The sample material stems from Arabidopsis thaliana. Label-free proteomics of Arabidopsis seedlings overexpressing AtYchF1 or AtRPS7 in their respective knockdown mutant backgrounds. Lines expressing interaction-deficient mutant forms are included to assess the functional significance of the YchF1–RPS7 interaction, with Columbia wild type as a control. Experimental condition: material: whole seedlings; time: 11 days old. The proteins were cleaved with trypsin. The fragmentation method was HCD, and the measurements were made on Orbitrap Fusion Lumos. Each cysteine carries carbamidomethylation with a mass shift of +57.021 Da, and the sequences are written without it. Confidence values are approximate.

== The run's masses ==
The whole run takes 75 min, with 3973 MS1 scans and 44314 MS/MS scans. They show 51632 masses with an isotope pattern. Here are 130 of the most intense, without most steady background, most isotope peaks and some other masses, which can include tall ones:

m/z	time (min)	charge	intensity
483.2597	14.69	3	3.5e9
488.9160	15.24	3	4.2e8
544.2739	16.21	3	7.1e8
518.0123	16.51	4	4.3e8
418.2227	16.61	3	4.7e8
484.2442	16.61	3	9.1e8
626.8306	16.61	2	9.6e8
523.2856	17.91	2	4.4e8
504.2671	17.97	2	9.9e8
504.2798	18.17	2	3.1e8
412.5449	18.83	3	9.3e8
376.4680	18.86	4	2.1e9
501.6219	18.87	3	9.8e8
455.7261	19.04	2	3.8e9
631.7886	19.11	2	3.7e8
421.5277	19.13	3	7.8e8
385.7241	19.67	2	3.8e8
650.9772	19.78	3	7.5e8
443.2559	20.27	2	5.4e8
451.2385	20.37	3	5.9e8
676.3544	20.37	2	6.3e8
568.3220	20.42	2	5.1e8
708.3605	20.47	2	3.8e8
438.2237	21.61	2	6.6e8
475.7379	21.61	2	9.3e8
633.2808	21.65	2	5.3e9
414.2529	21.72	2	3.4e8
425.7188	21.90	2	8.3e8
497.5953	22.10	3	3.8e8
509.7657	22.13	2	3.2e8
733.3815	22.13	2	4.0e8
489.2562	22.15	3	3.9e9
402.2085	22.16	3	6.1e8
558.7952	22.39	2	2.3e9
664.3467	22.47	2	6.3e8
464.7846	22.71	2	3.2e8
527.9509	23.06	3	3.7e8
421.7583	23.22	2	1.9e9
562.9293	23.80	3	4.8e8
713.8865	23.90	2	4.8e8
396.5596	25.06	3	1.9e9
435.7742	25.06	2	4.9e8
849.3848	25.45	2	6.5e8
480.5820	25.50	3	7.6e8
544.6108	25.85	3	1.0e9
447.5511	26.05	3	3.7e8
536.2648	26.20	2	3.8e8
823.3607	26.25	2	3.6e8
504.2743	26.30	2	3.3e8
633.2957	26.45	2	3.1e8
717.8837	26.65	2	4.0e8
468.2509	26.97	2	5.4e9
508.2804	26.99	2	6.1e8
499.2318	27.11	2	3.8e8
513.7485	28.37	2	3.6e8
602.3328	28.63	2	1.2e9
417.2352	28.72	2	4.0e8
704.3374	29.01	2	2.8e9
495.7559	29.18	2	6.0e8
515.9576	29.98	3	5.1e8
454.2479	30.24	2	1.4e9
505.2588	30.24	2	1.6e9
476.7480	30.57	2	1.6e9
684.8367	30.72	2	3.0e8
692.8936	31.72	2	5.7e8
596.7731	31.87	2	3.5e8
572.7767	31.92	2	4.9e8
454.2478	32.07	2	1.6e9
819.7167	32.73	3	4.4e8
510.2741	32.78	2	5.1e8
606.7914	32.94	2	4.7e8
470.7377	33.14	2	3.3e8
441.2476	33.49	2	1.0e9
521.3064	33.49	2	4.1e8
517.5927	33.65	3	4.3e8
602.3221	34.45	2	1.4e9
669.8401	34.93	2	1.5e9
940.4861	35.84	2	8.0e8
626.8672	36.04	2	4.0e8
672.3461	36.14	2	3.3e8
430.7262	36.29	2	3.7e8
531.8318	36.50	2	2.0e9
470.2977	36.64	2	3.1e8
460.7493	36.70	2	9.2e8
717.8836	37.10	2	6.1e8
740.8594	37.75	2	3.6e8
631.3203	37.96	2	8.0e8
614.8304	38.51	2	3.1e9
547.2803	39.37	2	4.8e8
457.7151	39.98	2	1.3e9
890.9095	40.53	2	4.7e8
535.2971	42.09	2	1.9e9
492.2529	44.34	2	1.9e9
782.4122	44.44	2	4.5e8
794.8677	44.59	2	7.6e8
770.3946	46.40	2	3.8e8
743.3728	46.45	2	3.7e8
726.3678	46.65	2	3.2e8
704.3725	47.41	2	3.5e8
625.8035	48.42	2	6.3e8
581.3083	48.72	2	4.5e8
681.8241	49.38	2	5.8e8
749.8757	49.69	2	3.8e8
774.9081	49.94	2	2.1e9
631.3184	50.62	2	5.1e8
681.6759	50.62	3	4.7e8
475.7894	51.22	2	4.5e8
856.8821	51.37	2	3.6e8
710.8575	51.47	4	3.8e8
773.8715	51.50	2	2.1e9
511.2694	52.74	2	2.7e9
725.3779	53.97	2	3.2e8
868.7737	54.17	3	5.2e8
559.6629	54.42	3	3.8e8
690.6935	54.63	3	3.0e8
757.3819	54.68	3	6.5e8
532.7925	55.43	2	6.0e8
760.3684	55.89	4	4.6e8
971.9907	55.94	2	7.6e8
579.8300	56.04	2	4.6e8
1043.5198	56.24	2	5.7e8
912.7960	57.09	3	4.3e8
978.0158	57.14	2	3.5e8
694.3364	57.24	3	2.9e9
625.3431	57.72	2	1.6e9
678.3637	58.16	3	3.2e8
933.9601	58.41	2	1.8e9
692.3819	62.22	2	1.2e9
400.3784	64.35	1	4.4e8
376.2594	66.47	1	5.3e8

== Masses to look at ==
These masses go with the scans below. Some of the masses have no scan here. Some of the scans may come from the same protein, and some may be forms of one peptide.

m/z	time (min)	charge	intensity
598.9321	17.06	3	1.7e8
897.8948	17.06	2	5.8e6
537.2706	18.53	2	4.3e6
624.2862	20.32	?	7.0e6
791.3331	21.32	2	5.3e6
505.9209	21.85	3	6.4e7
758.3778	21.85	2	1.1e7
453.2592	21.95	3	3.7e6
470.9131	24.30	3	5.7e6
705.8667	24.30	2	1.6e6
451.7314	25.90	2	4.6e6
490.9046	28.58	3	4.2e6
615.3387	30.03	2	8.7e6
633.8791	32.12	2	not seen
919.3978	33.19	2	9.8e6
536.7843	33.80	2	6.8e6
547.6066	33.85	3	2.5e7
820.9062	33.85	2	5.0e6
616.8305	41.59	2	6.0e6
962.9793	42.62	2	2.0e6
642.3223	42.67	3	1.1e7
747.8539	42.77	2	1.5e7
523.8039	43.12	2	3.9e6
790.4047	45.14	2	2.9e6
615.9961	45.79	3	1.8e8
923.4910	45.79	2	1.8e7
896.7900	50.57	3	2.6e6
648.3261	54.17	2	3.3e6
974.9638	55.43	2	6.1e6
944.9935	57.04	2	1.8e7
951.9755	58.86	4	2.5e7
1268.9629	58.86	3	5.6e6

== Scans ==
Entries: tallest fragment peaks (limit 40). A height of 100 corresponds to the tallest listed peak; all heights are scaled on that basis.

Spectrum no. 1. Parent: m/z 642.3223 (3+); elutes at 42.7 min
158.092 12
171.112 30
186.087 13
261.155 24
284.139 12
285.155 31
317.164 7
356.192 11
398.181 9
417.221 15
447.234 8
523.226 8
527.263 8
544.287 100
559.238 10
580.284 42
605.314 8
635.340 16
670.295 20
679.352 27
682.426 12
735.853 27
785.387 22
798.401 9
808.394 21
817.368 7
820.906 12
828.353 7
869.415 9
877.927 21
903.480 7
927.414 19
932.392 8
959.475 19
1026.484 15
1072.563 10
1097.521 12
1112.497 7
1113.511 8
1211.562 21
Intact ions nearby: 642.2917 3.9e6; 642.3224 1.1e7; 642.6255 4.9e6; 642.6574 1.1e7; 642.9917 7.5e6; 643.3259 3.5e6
Plausible peptides:
1. GINAVCTHLGCVVPWNK: 0.99
From: Cytochrome b6-f complex iron-sulfur subunit, chloroplastic (petC, Q9ZR03)
Ion assignments:
* 158.092 = int NA-CO
* 171.112 = b2
* 186.087 = int NA
* 261.155 = y2
* 284.139 = int PW
* 285.155 = b3
* 356.192 = b4
* 398.181 = int PWN
* 447.234 = y3
* 527.263 = y4-NH3
* 544.287 = y4
* 605.314 = y10++
* 735.853 = y12++
* 785.387 = y13++
* 820.906 = y14++
* 869.415 = y15-NH3++
* 877.927 = y15++
* 959.475 = y8
* 1072.563 = y9

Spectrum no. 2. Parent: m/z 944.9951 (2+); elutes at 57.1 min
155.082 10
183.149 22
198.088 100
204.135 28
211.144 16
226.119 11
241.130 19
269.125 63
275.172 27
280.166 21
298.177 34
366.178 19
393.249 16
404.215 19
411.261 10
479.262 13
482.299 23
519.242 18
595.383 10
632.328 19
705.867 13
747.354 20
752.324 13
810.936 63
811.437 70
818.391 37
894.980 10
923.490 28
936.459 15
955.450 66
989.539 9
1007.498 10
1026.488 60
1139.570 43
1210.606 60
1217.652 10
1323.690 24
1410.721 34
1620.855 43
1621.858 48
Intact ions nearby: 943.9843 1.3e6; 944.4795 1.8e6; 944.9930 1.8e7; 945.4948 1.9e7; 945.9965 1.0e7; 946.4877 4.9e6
Plausible peptides:
1. (+43.01)-GPAPLSLALAHADIDEAGK: 0.90
From: Cytochrome b6-f complex iron-sulfur subunit, chloroplastic (petC, Q9ZR03)
Ion assignments:
* 183.149 = int PL-CO
* 198.088 = b2
* 204.135 = y2
* 211.144 = int PL
* 241.130 = a3
* 269.125 = b3
* 275.172 = y3
* 280.166 = int PLS-H2O
* 298.177 = int PLS
* 366.178 = b4
* 404.215 = y4
* 411.261 = int PLSL
* 479.262 = b5
* 482.299 = int PLSLA
* 519.242 = y5
* 595.383 = int PLSLAL
* 632.328 = y6
* 705.867 = y14++
* 747.354 = y7
* 810.936 = y16++
* 811.437 = y16++ 13C
* 818.391 = y8
* 894.980 = y18++
* 955.450 = y9
* 1026.488 = y10
* 1139.570 = y11
* 1210.606 = y12
* 1323.690 = y13
* 1410.721 = y14
* 1620.855 = y16
* 1621.858 = y16 13C

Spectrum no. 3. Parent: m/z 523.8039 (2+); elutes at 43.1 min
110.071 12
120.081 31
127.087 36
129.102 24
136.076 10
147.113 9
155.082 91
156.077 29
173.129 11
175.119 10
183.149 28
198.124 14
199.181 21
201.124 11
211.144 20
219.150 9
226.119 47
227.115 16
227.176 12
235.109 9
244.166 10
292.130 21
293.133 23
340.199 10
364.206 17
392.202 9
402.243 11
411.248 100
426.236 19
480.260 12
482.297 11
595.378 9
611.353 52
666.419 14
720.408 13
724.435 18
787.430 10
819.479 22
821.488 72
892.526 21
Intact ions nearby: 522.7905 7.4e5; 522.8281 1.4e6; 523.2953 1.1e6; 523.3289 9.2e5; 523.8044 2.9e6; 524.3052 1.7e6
Plausible peptides:
1. GPAPLSLALAH: 0.99
From: Cytochrome b6-f complex iron-sulfur subunit, chloroplastic (petC, Q9ZR03)
Ion assignments:
* 110.071 = immonium H
* 127.087 = a2
* 155.082 = b2
* 156.077 = y1
* 173.129 = int LS-CO
* 183.149 = int PL-CO
* 198.124 = a3
* 201.124 = int LS
* 211.144 = int PL
* 226.119 = b3
* 227.115 = y2
* 340.199 = y3
* 402.243 = y8-H2O++
* 411.248 = y8++
* 482.297 = int PLSLA
* 611.353 = y6
* 724.435 = y7
* 821.488 = y8
* 892.526 = y9

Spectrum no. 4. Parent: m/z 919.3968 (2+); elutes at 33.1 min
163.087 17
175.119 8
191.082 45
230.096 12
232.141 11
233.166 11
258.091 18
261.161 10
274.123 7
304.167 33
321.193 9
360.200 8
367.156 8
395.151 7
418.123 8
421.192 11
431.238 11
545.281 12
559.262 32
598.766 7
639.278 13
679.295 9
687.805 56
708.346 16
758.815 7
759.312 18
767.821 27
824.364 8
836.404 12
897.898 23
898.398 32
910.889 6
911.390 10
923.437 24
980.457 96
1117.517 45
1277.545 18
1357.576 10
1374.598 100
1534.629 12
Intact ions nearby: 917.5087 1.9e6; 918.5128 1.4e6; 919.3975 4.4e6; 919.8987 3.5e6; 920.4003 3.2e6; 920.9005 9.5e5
Plausible peptides:
1. (+43.01)-FLCPCHGSQYNAQGR: 0.90
From: Cytochrome b6-f complex iron-sulfur subunit, chloroplastic (petC, Q9ZR03)
Ion assignments:
* 163.087 = a1
* 175.119 = y1
* 191.082 = b1
* 230.096 = int CP-CO
* 232.141 = y2
* 258.091 = int CP
* 274.123 = int LC
* 304.167 = b2
* 360.200 = y3
* 395.151 = int PCH
* 418.123 = int CPC
* 431.238 = y4
* 545.281 = y5
* 559.262 = y10++
* 639.278 = y11++
* 679.295 = y12-NH3++
* 687.805 = y12++
* 708.346 = y6
* 758.815 = y13-H2O++
* 759.312 = y13-NH3++
* 767.821 = y13++
* 824.364 = y14++
* 836.404 = y7
* 910.889 = precursor-NH3++
* 911.390 = precursor-NH3++ 13C
* 923.437 = y8
* 980.457 = y9
* 1117.517 = y10
* 1277.545 = y11
* 1357.576 = y12-NH3
* 1374.598 = y12
* 1534.629 = y13

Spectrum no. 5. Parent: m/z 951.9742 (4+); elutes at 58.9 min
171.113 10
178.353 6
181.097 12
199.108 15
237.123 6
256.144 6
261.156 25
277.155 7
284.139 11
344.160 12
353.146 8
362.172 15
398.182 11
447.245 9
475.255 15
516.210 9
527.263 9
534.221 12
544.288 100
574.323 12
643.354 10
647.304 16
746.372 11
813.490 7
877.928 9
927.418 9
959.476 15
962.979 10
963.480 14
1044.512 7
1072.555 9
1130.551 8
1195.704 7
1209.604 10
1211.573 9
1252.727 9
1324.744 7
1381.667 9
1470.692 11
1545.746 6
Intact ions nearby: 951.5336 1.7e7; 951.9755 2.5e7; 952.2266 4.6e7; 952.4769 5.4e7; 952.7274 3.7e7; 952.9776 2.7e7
Compared with scan 1, the neutral mass is about 1879.92 Da heavier. Recurring here: that scan's y2, y4, y8, y9 and y15++.
Plausible peptides:
1. GDPTYLVVENDKTLATYGINAVCTHLGCVVPWNK: 0.90
From: Cytochrome b6-f complex iron-sulfur subunit, chloroplastic (petC, Q9ZR03)
Ion assignments:
* 171.113 = int GI
* 181.097 = int PT-H2O
* 199.108 = int PT
* 256.144 = int PW-CO
* 261.156 = y2
* 277.155 = int YL
* 284.139 = int PW
* 344.160 = int PTY-H2O
* 353.146 = b4-H2O
* 362.172 = int PTY
* 398.182 = int PWN
* 475.255 = int PTYL
* 516.210 = b5-H2O
* 527.263 = y4-NH3
* 534.221 = b5
* 544.288 = y4
* 574.323 = int PTYLV
* 643.354 = y5
* 647.304 = b6
* 746.372 = b7
* 877.928 = y15++
* 959.476 = y8
* 962.979 = y17++
* 963.480 = y17++ 13C
* 1044.512 = y18++
* 1072.555 = y9
* 1130.551 = y20++
* 1470.692 = y12

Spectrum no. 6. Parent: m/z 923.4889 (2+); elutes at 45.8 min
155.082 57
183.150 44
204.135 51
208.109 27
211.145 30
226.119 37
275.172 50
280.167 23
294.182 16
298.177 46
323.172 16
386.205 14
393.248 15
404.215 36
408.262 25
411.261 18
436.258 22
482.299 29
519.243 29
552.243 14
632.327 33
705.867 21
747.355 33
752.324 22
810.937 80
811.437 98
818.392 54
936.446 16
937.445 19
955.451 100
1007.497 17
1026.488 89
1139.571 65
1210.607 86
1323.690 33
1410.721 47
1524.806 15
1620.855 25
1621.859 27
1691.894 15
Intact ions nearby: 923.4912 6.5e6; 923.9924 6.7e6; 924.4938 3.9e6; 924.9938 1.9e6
Relative to scan 2, the neutral mass is about 43.01 Da lighter. The peaks in common include scan 2's y10, y11, y12, y13, y14, y14++, y16 and y16++. Moved by the same mass: scan 2's b3 to 226.119, b4 to 323.172, b5 to 436.258.
Plausible peptides:
1. GPAPLSLALAHADIDEAGK: 0.99
From: Cytochrome b6-f complex iron-sulfur subunit, chloroplastic (petC, Q9ZR03)
Ion assignments:
* 155.082 = b2
* 183.150 = int PL-CO
* 204.135 = y2
* 208.109 = b3-H2O
* 211.145 = int PL
* 226.119 = b3
* 275.172 = y3
* 280.167 = int PLS-H2O
* 298.177 = int PLS
* 323.172 = b4
* 386.205 = y4-H2O
* 404.215 = y4
* 408.262 = a5
* 411.261 = int PLSL
* 436.258 = b5
* 482.299 = int PLSLA
* 519.243 = y5
* 632.327 = y6
* 705.867 = y14++
* 747.355 = y7
* 810.937 = y16++
* 811.437 = y16++ 13C
* 818.392 = y8
* 937.445 = y9-H2O
* 955.451 = y9
* 1026.488 = y10
* 1139.571 = y11
* 1210.607 = y12
* 1323.690 = y13
* 1410.721 = y14
* 1620.855 = y16
* 1621.859 = y16 13C
* 1691.894 = y17

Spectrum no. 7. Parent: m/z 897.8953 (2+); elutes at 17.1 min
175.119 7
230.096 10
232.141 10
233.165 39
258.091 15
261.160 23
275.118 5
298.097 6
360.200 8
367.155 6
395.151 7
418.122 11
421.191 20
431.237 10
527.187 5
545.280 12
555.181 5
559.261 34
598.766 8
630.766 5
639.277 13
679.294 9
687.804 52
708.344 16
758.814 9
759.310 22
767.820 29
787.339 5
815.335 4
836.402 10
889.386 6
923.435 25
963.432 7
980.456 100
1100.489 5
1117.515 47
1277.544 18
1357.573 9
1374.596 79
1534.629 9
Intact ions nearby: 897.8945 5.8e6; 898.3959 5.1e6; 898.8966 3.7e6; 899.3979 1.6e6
Compared with scan 4, the neutral mass is about 43.00 Da lighter. Shared peaks include that scan's y10, y10++, y11, y11++, y12, y12++, y13 and y13++. Shifted by that mass: that scan's b2 to 261.160.
Plausible peptides:
1. FLCPCHGSQYNAQGR: 0.99
From: Cytochrome b6-f complex iron-sulfur subunit, chloroplastic (petC, Q9ZR03)
Ion assignments:
* 175.119 = y1
* 230.096 = int CP-CO
* 232.141 = y2
* 233.165 = a2
* 258.091 = int CP
* 261.160 = b2
* 298.097 = int CH
* 360.200 = y3
* 395.151 = int PCH
* 418.122 = int CPC
* 421.191 = b3
* 431.237 = y4
* 545.280 = y5
* 555.181 = int CPCH
* 559.261 = y10++
* 630.766 = y11-NH3++
* 639.277 = y11++
* 679.294 = y12-NH3++
* 687.804 = y12++
* 708.344 = y6
* 758.814 = y13-H2O++
* 759.310 = y13-NH3++
* 767.820 = y13++
* 787.339 = a6
* 815.335 = b6
* 836.402 = y7
* 889.386 = precursor-NH3++
* 923.435 = y8
* 963.432 = y9-NH3
* 980.456 = y9
* 1100.489 = y10-NH3
* 1117.515 = y10
* 1277.544 = y11
* 1357.573 = y12-NH3
* 1374.596 = y12
* 1534.629 = y13

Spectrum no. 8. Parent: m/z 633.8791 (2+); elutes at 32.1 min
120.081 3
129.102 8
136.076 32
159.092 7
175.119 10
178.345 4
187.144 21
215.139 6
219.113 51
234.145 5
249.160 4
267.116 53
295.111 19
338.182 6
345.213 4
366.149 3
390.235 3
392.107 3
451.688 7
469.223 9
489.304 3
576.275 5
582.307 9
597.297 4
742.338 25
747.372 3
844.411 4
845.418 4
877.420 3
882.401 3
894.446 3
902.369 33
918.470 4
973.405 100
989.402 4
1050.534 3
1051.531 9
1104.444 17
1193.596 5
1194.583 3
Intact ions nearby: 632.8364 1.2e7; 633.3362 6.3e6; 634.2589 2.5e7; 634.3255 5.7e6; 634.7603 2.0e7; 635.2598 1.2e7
Plausible peptides: unassigned
Some peaks fit a peptide that may have been co-isolated: YMACCLMYR, 2+, precursor 634.26. Ions: y1 175.119, b2 295.111, y2 338.182, b3 366.149, y3 469.223, y4 582.307, y5 742.338, y6 902.369, y7 973.405, y8 1104.444

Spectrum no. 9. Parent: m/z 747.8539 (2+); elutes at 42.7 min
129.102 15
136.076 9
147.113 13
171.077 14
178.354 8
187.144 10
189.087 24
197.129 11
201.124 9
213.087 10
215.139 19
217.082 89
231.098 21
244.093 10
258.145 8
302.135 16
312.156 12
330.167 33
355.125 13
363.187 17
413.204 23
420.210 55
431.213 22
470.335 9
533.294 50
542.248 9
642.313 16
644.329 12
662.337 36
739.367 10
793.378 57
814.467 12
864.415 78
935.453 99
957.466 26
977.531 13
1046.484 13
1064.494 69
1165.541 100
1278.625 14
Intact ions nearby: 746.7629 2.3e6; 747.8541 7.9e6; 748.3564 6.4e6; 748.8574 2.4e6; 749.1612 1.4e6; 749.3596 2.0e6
Plausible peptides:
1. TDITEAAMELGSEK: 0.99
From: Nucleoid-associated protein At2g24020, chloroplastic (STIC2, O82230)
Ion assignments:
* 129.102 = y1-H2O
* 147.113 = y1
* 187.144 = int IT-CO
* 189.087 = a2
* 197.129 = int IT-H2O
* 213.087 = int TE-H2O
* 215.139 = int IT
* 217.082 = b2
* 231.098 = int TE
* 258.145 = y2-H2O
* 302.135 = int TEA
* 312.156 = b3-H2O
* 330.167 = b3
* 363.187 = y3
* 413.204 = b4-H2O
* 420.210 = y4
* 431.213 = b4
* 533.294 = y5
* 542.248 = b5-H2O
* 644.329 = y6-H2O
* 662.337 = y6
* 793.378 = y7
* 864.415 = y8
* 935.453 = y9
* 1046.484 = y10-H2O
* 1064.494 = y10
* 1165.541 = y11
* 1278.625 = y12

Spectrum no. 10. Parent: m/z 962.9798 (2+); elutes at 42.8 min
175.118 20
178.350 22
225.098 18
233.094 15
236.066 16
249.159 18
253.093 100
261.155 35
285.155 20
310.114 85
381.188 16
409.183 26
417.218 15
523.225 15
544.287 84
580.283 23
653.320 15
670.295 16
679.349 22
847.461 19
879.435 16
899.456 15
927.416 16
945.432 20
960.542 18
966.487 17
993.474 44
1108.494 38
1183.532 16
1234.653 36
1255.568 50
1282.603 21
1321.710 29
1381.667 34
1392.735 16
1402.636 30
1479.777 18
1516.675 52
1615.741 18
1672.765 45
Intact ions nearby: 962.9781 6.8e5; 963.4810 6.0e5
Same neutral mass as scan 1, in a different charge state and at about the same time. Shared peaks include that scan's b3, y2 and y4.
Plausible peptides:
1. GINAVCTHLGCVVPWNK: 0.60
From: Cytochrome b6-f complex iron-sulfur subunit, chloroplastic (petC, Q9ZR03), if the peptide is right
Ion assignments:
* 261.155 = y2
* 285.155 = b3
* 544.287 = y4
* 966.487 = b9
* 1183.532 = b11
* 1282.603 = b12
* 1381.667 = b13

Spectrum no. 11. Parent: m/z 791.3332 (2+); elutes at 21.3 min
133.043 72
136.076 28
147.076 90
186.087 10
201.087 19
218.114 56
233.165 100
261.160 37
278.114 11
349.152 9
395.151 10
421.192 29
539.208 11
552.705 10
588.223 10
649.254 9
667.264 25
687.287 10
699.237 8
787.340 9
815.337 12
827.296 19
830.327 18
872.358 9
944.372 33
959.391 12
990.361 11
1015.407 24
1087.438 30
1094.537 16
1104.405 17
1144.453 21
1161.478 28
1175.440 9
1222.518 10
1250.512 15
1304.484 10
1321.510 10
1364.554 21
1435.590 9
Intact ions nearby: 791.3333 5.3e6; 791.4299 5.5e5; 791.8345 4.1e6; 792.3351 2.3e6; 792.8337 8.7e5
Against scan 7, this peptide measures about 213.12 Da lighter. Recurring here: scan 7's b2, b3 and b6. Shifted by that mass: scan 7's y3 to 147.076 (y1 here), y4 to 218.114 (y2 here), y12 to 1161.478 (y10 here), y13 to 1321.510 (y11 here).
Plausible peptides:
1. FLCPCHGSQYNAQ: 0.99
From: Cytochrome b6-f complex iron-sulfur subunit, chloroplastic (petC, Q9ZR03)
Ion assignments:
* 133.043 = immonium C(cam)
* 136.076 = immonium Y
* 147.076 = y1
* 186.087 = int NA
* 201.087 = y2-NH3
* 218.114 = y2
* 233.165 = a2
* 261.160 = b2
* 278.114 = int YN
* 349.152 = int YNA
* 395.151 = int PCH
* 421.192 = b3
* 539.208 = int PCHGS
* 667.264 = int PCHGSQ
* 787.340 = a6
* 815.337 = b6
* 872.358 = b7
* 959.391 = b8
* 1087.438 = b9
* 1144.453 = y10-NH3
* 1161.478 = y10
* 1222.518 = a10
* 1250.512 = b10
* 1304.484 = y11-NH3
* 1321.510 = y11
* 1364.554 = b11
* 1435.590 = b12

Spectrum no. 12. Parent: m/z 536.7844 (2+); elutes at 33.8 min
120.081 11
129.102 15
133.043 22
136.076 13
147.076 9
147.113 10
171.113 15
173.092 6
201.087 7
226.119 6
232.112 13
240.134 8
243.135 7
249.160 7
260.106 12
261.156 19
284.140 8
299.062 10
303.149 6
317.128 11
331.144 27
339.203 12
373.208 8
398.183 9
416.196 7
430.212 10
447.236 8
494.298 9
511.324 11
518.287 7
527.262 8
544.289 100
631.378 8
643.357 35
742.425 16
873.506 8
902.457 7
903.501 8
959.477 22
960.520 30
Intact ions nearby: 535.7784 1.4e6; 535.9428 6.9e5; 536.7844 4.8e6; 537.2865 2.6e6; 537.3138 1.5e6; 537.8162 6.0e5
Against scan 1, the neutral mass is about 852.39 Da lighter. Recurring here: that scan's y2, y3, y4 and y8.
Plausible peptides:
1. LGCVVPWNK: 0.99
From: Cytochrome b6-f complex iron-sulfur subunit, chloroplastic (petC, Q9ZR03)
Ion assignments:
* 129.102 = y1-H2O
* 133.043 = immonium C(cam)
* 147.113 = y1
* 171.113 = b2
* 232.112 = int CV-CO
* 260.106 = int CV
* 261.156 = y2
* 284.140 = int PW
* 303.149 = a3
* 317.128 = int GCV
* 331.144 = b3
* 398.183 = int PWN
* 416.196 = int GCVV
* 430.212 = b4
* 447.236 = y3
* 527.262 = y4-NH3
* 544.289 = y4
* 643.357 = y5
* 742.425 = y6
* 902.457 = y7
* 959.477 = y8

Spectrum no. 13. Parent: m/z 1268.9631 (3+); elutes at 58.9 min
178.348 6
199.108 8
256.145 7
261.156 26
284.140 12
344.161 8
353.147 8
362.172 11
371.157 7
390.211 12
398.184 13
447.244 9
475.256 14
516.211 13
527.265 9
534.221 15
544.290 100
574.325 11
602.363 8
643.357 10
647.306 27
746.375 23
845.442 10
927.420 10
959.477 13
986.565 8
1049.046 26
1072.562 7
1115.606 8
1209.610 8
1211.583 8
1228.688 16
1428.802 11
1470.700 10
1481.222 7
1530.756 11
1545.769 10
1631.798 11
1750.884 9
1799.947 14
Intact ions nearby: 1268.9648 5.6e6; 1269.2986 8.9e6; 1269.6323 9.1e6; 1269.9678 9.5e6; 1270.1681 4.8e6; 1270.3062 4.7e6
Same neutral mass as scan 5, at another charge and at about the same time. The peaks in common include that scan's b6, b7, y2, y4, y5, y8, y9 and y12.
Plausible peptides:
1. GDPTYLVVENDKTLATYGINAVCTHLGCVVPWNK: 0.90
From: Cytochrome b6-f complex iron-sulfur subunit, chloroplastic (petC, Q9ZR03)
Ion assignments:
* 199.108 = int PT
* 256.145 = int PW-CO
* 261.156 = y2
* 284.140 = int PW
* 344.161 = int PTY-H2O
* 353.147 = b4-H2O
* 362.172 = int PTY
* 371.157 = b4
* 398.184 = int PWN
* 475.256 = int PTYL
* 516.211 = b5-H2O
* 527.265 = y4-NH3
* 534.221 = b5
* 544.290 = y4
* 574.325 = int PTYLV
* 643.357 = y5
* 647.306 = b6
* 746.375 = b7
* 845.442 = b8
* 959.477 = y8
* 1072.562 = y9
* 1209.610 = y10
* 1470.700 = y12
* 1545.769 = b14

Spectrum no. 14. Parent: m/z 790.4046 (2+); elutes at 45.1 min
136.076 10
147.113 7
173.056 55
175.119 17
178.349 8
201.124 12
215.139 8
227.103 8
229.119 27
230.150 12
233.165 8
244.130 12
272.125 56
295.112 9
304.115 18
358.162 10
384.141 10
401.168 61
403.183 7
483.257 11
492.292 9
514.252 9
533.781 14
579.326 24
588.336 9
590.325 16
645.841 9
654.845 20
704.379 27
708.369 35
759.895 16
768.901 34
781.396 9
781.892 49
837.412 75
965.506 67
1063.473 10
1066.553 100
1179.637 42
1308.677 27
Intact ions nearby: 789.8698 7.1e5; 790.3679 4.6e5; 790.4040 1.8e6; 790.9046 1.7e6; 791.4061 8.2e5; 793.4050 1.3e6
Plausible peptides:
1. (+43.01)-EVELTKEESGFLR: 0.90
From: Large ribosomal subunit protein uL6c (RPL6, O23049)
Ion assignments:
* 173.056 = b1
* 175.119 = y1
* 201.124 = int VE-CO
* 215.139 = int LT
* 229.119 = int VE
* 230.150 = int TK
* 244.130 = a2
* 272.125 = b2
* 401.168 = b3
* 483.257 = y8++
* 492.292 = y4
* 514.252 = b4
* 533.781 = y9++
* 579.326 = y5
* 590.325 = y10++
* 645.841 = y11-H2O++
* 654.845 = y11++
* 704.379 = y12++
* 708.369 = y6
* 781.396 = precursor-H2O++
* 781.892 = precursor-NH3++
* 837.412 = y7
* 965.506 = y8
* 1066.553 = y9
* 1179.637 = y10
* 1308.677 = y11

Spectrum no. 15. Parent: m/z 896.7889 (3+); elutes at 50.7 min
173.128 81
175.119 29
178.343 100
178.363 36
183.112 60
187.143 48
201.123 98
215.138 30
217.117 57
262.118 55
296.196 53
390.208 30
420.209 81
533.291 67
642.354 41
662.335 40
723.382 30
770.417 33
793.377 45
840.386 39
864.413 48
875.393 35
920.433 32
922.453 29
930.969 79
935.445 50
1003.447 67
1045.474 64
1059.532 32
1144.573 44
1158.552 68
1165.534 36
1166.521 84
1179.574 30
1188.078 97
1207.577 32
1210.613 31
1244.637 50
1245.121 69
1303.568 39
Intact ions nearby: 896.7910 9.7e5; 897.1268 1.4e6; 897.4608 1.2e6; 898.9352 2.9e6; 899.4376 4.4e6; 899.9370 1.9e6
Against scan 9, this peptide measures about 1193.65 Da heavier. Recurring here: scan 9's y4, y5, y6, y7, y8, y9 and y11.
Plausible peptides:
1. VTLSGNQQPIRTDITEAAMELGSEK: 0.90
From: Nucleoid-associated protein At2g24020, chloroplastic (STIC2, O82230)
Ion assignments:
* 173.128 = a2
* 183.112 = b2-H2O
* 187.143 = int TL-CO
* 201.123 = b2
* 215.138 = int TL
* 296.196 = b3-H2O
* 420.209 = y4
* 533.291 = y5
* 662.335 = y6
* 793.377 = y7
* 864.413 = y8
* 922.453 = y17-NH3++
* 930.969 = y17++
* 935.445 = y9
* 1144.573 = y21++
* 1165.534 = y11
* 1179.574 = y22-NH3++
* 1188.078 = y22++
* 1244.637 = y23++

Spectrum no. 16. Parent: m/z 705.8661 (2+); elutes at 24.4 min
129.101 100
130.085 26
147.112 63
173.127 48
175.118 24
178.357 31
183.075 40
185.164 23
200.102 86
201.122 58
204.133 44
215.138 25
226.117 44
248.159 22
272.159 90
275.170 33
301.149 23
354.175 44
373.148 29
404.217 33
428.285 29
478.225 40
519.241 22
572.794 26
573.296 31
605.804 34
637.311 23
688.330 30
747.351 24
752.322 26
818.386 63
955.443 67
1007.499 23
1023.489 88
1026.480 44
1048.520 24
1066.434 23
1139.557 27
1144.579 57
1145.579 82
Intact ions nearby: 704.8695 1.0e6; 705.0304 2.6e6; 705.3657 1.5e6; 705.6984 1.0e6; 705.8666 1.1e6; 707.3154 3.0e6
Compared with scan 6, the neutral mass is about 435.25 Da lighter. The peaks in common include that scan's y2, y3, y5, y7, y8, y9, y10 and y11.
Plausible peptides:
1. SLALAHADIDEAGK: 0.99
From: Cytochrome b6-f complex iron-sulfur subunit, chloroplastic (petC, Q9ZR03)
Ion assignments:
* 129.101 = y1-H2O
* 130.085 = y1-NH3
* 147.112 = y1
* 173.127 = a2
* 201.122 = b2
* 204.133 = y2
* 272.159 = b3
* 275.170 = y3
* 478.225 = y9++
* 519.241 = y5
* 605.804 = y12++
* 747.351 = y7
* 818.386 = y8
* 955.443 = y9
* 1026.480 = y10
* 1139.557 = y11

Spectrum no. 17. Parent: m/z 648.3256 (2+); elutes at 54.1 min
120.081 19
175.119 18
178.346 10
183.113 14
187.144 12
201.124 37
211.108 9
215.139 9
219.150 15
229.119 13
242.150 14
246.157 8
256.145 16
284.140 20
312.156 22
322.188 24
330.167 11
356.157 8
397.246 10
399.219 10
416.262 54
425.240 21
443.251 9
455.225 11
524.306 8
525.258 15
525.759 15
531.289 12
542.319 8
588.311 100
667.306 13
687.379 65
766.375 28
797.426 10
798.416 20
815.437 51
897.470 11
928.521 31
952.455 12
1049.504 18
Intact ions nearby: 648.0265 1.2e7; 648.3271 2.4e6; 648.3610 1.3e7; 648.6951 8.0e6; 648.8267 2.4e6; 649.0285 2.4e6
Plausible peptides:
1. FVPWVETDFR: 0.99
From: Cytochrome b6-f complex iron-sulfur subunit, chloroplastic (petC, Q9ZR03)
Ion assignments:
* 120.081 = immonium F
* 175.119 = y1
* 219.150 = a2
* 312.156 = int VET-H2O
* 322.188 = y2
* 330.167 = int VET
* 525.258 = y8++
* 525.759 = y8++ 13C
* 667.306 = y5
* 766.375 = y6
* 952.455 = y7
* 1049.504 = y8

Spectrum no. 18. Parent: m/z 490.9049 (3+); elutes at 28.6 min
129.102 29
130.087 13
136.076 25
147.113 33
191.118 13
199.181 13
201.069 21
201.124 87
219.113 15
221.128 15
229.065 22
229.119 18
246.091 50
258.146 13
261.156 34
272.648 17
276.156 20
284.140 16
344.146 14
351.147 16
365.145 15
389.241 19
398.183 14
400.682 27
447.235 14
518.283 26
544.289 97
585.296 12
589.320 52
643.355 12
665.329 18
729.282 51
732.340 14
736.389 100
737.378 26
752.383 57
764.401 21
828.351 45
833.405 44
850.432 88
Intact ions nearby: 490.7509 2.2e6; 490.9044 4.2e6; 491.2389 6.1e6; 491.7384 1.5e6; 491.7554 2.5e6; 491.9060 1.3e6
Relative to scan 12, this peptide measures about 398.14 Da heavier. The peaks in common include scan 12's y1, y2, y3, y4 and y5. Shifted by that mass: that scan's b3 to 729.282 (b6 here), b4 to 828.351 (b7 here).
Plausible peptides:
1. CTHLGCVVPWNK: 0.99
From: Cytochrome b6-f complex iron-sulfur subunit, chloroplastic (petC, Q9ZR03)
Ion assignments:
* 129.102 = y1-H2O
* 130.087 = y1-NH3
* 147.113 = y1
* 261.156 = y2
* 272.648 = y4++
* 365.145 = b6++
* 398.183 = int PWN
* 447.235 = y3
* 544.289 = y4
* 643.355 = y5
* 729.282 = b6
* 828.351 = b7

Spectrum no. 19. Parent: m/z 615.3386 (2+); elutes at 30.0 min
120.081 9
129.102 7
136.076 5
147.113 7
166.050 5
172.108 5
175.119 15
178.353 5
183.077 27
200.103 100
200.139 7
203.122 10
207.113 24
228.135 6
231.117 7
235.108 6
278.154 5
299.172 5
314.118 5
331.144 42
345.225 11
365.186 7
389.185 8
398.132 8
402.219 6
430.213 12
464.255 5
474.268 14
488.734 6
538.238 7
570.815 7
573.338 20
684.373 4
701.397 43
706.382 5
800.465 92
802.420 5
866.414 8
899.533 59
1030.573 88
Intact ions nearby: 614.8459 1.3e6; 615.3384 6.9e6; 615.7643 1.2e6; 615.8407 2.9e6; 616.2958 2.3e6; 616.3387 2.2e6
Plausible peptides:
1. AQMVVQVEAVR: 0.99
From: Nucleoid-associated protein At2g24020, chloroplastic (STIC2, O82230) (or a close relative)
Ion assignments:
* 172.108 = a2
* 175.119 = y1
* 183.077 = b2-NH3
* 200.103 = b2
* 200.139 = int VQ-CO
* 203.122 = int MV-CO
* 228.135 = int VQ
* 231.117 = int MV
* 314.118 = b3-NH3
* 331.144 = b3
* 345.225 = y3
* 402.219 = a4
* 430.213 = b4
* 474.268 = y4
* 570.815 = y10-H2O++
* 573.338 = y5
* 684.373 = y6-NH3
* 701.397 = y6
* 800.465 = y7
* 899.533 = y8
* 1030.573 = y9
Apparently also in the isolation window: SFQCELVM(+15.99)AK, 2+, precursor 614.79. Ions: y1 147.113, b2 235.108, y3 365.186, y4 464.255, y6 706.382, y7 866.414

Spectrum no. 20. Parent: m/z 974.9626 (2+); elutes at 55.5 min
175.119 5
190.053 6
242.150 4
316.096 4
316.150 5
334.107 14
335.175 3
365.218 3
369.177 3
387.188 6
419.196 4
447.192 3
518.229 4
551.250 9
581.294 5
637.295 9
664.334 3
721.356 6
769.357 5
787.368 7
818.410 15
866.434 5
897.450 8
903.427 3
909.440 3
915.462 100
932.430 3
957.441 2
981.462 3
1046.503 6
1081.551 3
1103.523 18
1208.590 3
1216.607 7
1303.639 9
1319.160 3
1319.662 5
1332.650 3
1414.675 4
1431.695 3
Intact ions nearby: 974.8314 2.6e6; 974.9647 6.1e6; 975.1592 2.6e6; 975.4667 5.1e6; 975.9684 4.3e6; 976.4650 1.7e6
Plausible peptides:
1. MSDLAQSLGMPPGLSEGMK: 0.99
From: Nucleoid-associated protein At2g24020, chloroplastic (STIC2, O82230)
Ion assignments:
* 316.096 = b3-H2O
* 316.150 = int SDL
* 334.107 = b3
* 335.175 = y3
* 365.218 = int PPGL
* 387.188 = int SDLA
* 419.196 = a4
* 447.192 = b4
* 518.229 = b5
* 551.250 = y5
* 581.294 = int PPGLSE
* 664.334 = y6
* 721.356 = y7
* 818.410 = y8
* 897.450 = y9-H2O
* 903.427 = b9
* 909.440 = y18++
* 915.462 = y9
* 1046.503 = y10
* 1103.523 = y11
* 1216.607 = y12
* 1303.639 = y13
* 1414.675 = y14-NH3
* 1431.695 = y14

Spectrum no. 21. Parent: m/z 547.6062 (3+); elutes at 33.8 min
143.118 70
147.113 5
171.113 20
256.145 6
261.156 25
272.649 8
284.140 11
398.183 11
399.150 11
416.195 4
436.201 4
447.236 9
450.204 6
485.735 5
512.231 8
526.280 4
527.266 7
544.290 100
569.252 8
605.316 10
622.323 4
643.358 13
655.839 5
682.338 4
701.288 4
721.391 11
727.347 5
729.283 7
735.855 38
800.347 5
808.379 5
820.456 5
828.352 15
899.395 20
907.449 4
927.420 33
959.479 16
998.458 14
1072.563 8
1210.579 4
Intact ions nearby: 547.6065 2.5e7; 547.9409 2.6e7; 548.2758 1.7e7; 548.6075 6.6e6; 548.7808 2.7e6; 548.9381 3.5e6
Compared with scan 18, the neutral mass is about 170.10 Da heavier. Shared peaks include scan 18's y1, y2, y3, y4, y4++ and y5. Moved by the same mass: scan 18's b6 to 899.395 (b8 here), b7 to 998.458 (b9 here).
Plausible peptides:
1. AVCTHLGCVVPWNK: 0.99
From: Cytochrome b6-f complex iron-sulfur subunit, chloroplastic (petC, Q9ZR03)
Ion assignments:
* 143.118 = a2
* 147.113 = y1
* 171.113 = b2
* 256.145 = int PW-CO
* 261.156 = y2
* 272.649 = y4++
* 284.140 = int PW
* 398.183 = int PWN
* 416.195 = int GCVV
* 447.236 = y3
* 512.231 = int CTHL
* 526.280 = y4-H2O
* 527.266 = y4-NH3
* 544.290 = y4
* 569.252 = b5
* 605.316 = y10++
* 643.358 = y5
* 655.839 = y11++
* 682.338 = b6
* 727.347 = y12-NH3++
* 735.855 = y12++
* 899.395 = b8
* 959.479 = y8
* 998.458 = b9
* 1072.563 = y9

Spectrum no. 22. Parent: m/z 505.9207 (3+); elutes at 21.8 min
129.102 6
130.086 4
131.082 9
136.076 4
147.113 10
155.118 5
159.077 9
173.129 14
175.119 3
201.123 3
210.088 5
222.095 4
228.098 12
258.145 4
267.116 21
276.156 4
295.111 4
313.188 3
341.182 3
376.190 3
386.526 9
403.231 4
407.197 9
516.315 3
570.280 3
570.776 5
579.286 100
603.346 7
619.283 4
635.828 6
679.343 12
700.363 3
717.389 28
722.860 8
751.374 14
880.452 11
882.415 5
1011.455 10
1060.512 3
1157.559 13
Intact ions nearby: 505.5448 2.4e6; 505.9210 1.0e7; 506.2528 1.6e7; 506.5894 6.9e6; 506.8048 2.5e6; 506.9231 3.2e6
Plausible peptides:
1. ASSIPADRVPDMEK: 0.99
From: Cytochrome b6-f complex iron-sulfur subunit, chloroplastic (petC, Q9ZR03)
Ion assignments:
* 129.102 = y1-H2O
* 130.086 = y1-NH3
* 131.082 = a2
* 147.113 = y1
* 159.077 = b2
* 173.129 = int SI-CO
* 201.123 = int SI
* 228.098 = b3-H2O
* 258.145 = y2-H2O
* 276.156 = y2
* 341.182 = b4-H2O
* 407.197 = y3
* 570.280 = y10-H2O++
* 570.776 = y10-NH3++
* 579.286 = y10++
* 635.828 = y11++
* 679.343 = y12++
* 722.860 = y13++
* 880.452 = b9-NH3
* 1060.512 = y9
* 1157.559 = y10

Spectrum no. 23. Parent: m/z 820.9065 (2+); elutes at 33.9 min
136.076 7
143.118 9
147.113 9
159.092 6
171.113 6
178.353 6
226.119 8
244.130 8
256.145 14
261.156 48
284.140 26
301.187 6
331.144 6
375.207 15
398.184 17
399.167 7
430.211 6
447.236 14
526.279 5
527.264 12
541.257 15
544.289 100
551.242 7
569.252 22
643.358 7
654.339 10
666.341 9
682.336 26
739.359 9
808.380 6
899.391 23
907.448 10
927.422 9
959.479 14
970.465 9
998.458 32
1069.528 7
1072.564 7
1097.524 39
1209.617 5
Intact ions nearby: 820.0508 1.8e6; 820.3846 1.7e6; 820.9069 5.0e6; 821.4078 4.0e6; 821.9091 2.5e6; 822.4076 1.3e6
Same neutral mass as scan 21, in a different charge state and at about the same time. Shared peaks include that scan's b9, y1, y2, y3, y4, y5, y8 and y9.
Plausible peptides:
1. AVCTHLGCVVPWNK: 0.99
From: Cytochrome b6-f complex iron-sulfur subunit, chloroplastic (petC, Q9ZR03)
Ion assignments:
* 143.118 = a2
* 147.113 = y1
* 159.092 = immonium W
* 171.113 = b2
* 244.130 = y2-NH3
* 256.145 = int PW-CO
* 261.156 = y2
* 284.140 = int PW
* 331.144 = b3
* 398.184 = int PWN
* 430.211 = y3-NH3
* 447.236 = y3
* 526.279 = y4-H2O
* 527.264 = y4-NH3
* 541.257 = a5
* 544.289 = y4
* 551.242 = b5-H2O
* 569.252 = b5
* 643.358 = y5
* 654.339 = a6
* 682.336 = b6
* 739.359 = b7
* 899.391 = b8
* 959.479 = y8
* 970.465 = a9
* 998.458 = b9
* 1069.528 = a10
* 1072.564 = y9
* 1097.524 = b10
* 1209.617 = y10

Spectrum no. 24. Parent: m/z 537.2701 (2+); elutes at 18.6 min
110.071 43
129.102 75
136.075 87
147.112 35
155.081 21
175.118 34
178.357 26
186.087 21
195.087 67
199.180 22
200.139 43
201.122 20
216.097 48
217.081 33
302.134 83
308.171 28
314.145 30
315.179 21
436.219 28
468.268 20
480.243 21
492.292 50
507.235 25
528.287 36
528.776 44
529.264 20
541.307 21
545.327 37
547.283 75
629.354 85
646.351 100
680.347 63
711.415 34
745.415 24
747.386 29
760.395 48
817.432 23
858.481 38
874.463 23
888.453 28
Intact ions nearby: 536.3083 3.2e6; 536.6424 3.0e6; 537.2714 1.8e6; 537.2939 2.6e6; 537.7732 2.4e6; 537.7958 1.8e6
Plausible peptides:
1. ANQMHGLFR: 0.99
From: Large ribosomal subunit protein uL6c (RPL6, O23049)
Ion assignments:
* 110.071 = immonium H
* 175.118 = y1
* 186.087 = b2
* 308.171 = int HGL
* 314.145 = b3
* 315.179 = y5++
* 436.219 = y7-NH3++
* 492.292 = y4
* 629.354 = y5
* 760.395 = y6
* 888.453 = y7
Apparently also in the isolation window: EAEVVSVGER, 2+, precursor 537.77. Ions: y5 547.283, y6 646.351, y7 745.415, y8 874.463

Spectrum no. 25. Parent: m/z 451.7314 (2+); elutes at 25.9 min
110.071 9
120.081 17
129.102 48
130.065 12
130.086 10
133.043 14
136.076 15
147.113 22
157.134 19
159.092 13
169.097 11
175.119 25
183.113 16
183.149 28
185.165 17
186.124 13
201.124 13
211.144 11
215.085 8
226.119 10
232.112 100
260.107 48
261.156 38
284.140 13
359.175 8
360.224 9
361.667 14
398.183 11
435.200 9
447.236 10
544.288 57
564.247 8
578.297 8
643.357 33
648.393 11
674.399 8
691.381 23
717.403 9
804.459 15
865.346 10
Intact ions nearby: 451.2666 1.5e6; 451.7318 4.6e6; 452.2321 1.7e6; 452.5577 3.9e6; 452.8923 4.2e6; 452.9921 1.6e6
Relative to scan 12, this peptide measures about 170.11 Da lighter. The peaks in common include scan 12's y1, y2, y3, y4 and y5. Moved by the same mass: that scan's b4 to 260.107 (b2 here).
Plausible peptides:
1. CVVPWNK: 0.99
From: Cytochrome b6-f complex iron-sulfur subunit, chloroplastic (petC, Q9ZR03)
Ion assignments:
* 129.102 = y1-H2O
* 130.086 = y1-NH3
* 133.043 = a1
* 147.113 = y1
* 159.092 = immonium W
* 232.112 = a2
* 260.107 = b2
* 261.156 = y2
* 284.140 = int PW
* 359.175 = b3
* 398.183 = int PWN
* 447.236 = y3
* 544.288 = y4
* 643.357 = y5

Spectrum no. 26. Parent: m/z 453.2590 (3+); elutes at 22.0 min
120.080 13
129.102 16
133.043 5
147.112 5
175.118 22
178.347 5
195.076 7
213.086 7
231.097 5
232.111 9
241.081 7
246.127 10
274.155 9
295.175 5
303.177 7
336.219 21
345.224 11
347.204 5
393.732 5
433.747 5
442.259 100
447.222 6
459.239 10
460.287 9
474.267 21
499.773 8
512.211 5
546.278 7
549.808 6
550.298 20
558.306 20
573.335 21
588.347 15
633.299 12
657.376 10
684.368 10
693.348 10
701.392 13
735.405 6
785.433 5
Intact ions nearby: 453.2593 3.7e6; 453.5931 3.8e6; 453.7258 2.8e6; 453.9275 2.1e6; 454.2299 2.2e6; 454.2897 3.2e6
Against scan 19, this peptide measures about 128.09 Da heavier. The peaks in common include scan 19's y1, y3, y4, y5 and y6. Moved by the same mass: that scan's b3 to 459.239 (b4 here), b4 to 558.306 (b5 here).
Plausible peptides:
1. KAQMVVQVEAVR: 0.99
From: Nucleoid-associated protein At2g24020, chloroplastic (STIC2, O82230) (or a close relative)
Ion assignments:
* 175.118 = y1
* 345.224 = y3
* 433.747 = b8-H2O++
* 459.239 = b4
* 474.267 = y4
* 558.306 = b5
* 573.335 = y5
* 657.376 = b6
* 684.368 = y6-NH3
* 701.392 = y6
* 785.433 = b7

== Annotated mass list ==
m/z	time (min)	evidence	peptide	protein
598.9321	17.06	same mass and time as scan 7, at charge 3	FLCPCHGSQYNAQGR	petC
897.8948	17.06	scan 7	FLCPCHGSQYNAQGR	petC
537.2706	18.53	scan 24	ANQMHGLFR	RPL6
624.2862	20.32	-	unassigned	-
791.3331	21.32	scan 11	FLCPCHGSQYNAQ	petC
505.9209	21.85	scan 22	ASSIPADRVPDMEK	petC
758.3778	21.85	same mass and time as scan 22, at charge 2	ASSIPADRVPDMEK	petC
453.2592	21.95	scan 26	KAQMVVQVEAVR	STIC2 (or a close relative)
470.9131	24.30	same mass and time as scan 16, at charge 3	SLALAHADIDEAGK	petC
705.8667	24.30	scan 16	SLALAHADIDEAGK	petC
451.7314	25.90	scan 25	CVVPWNK	petC
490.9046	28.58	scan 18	CTHLGCVVPWNK	petC
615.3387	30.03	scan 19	AQMVVQVEAVR	STIC2 (or a close relative)
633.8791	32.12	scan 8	unassigned	-
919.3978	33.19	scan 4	(+43.01)-FLCPCHGSQYNAQGR	petC
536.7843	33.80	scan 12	LGCVVPWNK	petC
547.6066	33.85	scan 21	AVCTHLGCVVPWNK	petC
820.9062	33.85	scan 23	AVCTHLGCVVPWNK	petC
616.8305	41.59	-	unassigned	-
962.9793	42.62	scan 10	GINAVCTHLGCVVPWNK (uncertain)	petC, if the peptide is right
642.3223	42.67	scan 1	GINAVCTHLGCVVPWNK	petC
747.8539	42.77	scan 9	TDITEAAMELGSEK	STIC2
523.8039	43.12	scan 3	GPAPLSLALAH	petC
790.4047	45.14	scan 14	(+43.01)-EVELTKEESGFLR	RPL6
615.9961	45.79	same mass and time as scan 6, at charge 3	GPAPLSLALAHADIDEAGK	petC
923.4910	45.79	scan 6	GPAPLSLALAHADIDEAGK	petC
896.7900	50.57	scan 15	VTLSGNQQPIRTDITEAAMELGSEK	STIC2
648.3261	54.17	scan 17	FVPWVETDFR	petC
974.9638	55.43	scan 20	MSDLAQSLGMPPGLSEGMK	STIC2
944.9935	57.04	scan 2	(+43.01)-GPAPLSLALAHADIDEAGK	petC
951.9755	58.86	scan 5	GDPTYLVVENDKTLATYGINAVCTHLGCVVPWNK	petC
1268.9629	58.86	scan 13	GDPTYLVVENDKTLATYGINAVCTHLGCVVPWNK	petC

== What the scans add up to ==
- Scans 1, 2, 3, 4, 5, 6, 7, 11, 12, 13, 16, 17, 18, 21, 22, 23 and 25: 13 peptides of Cytochrome b6-f complex iron-sulfur subunit, chloroplastic (petC, Q9ZR03). These scans cover residues 51-64, 135-168, 173-187, 191-209 and 212-221 of its 229 residues. Scan 10 may belong here too.
- Scans 9, 15, 19, 20 and 26: 5 peptides of Nucleoid-associated protein At2g24020, chloroplastic (STIC2, O82230). These scans cover residues 84-95, 116-140 and 164-182 of its 182 residues. 2 of the peptides could also come from a close relative.
- Scans 14 and 24: 2 peptides of Large ribosomal subunit protein uL6c (RPL6, O23049). These scans cover residues 82-94 and 104-112 of its 223 residues.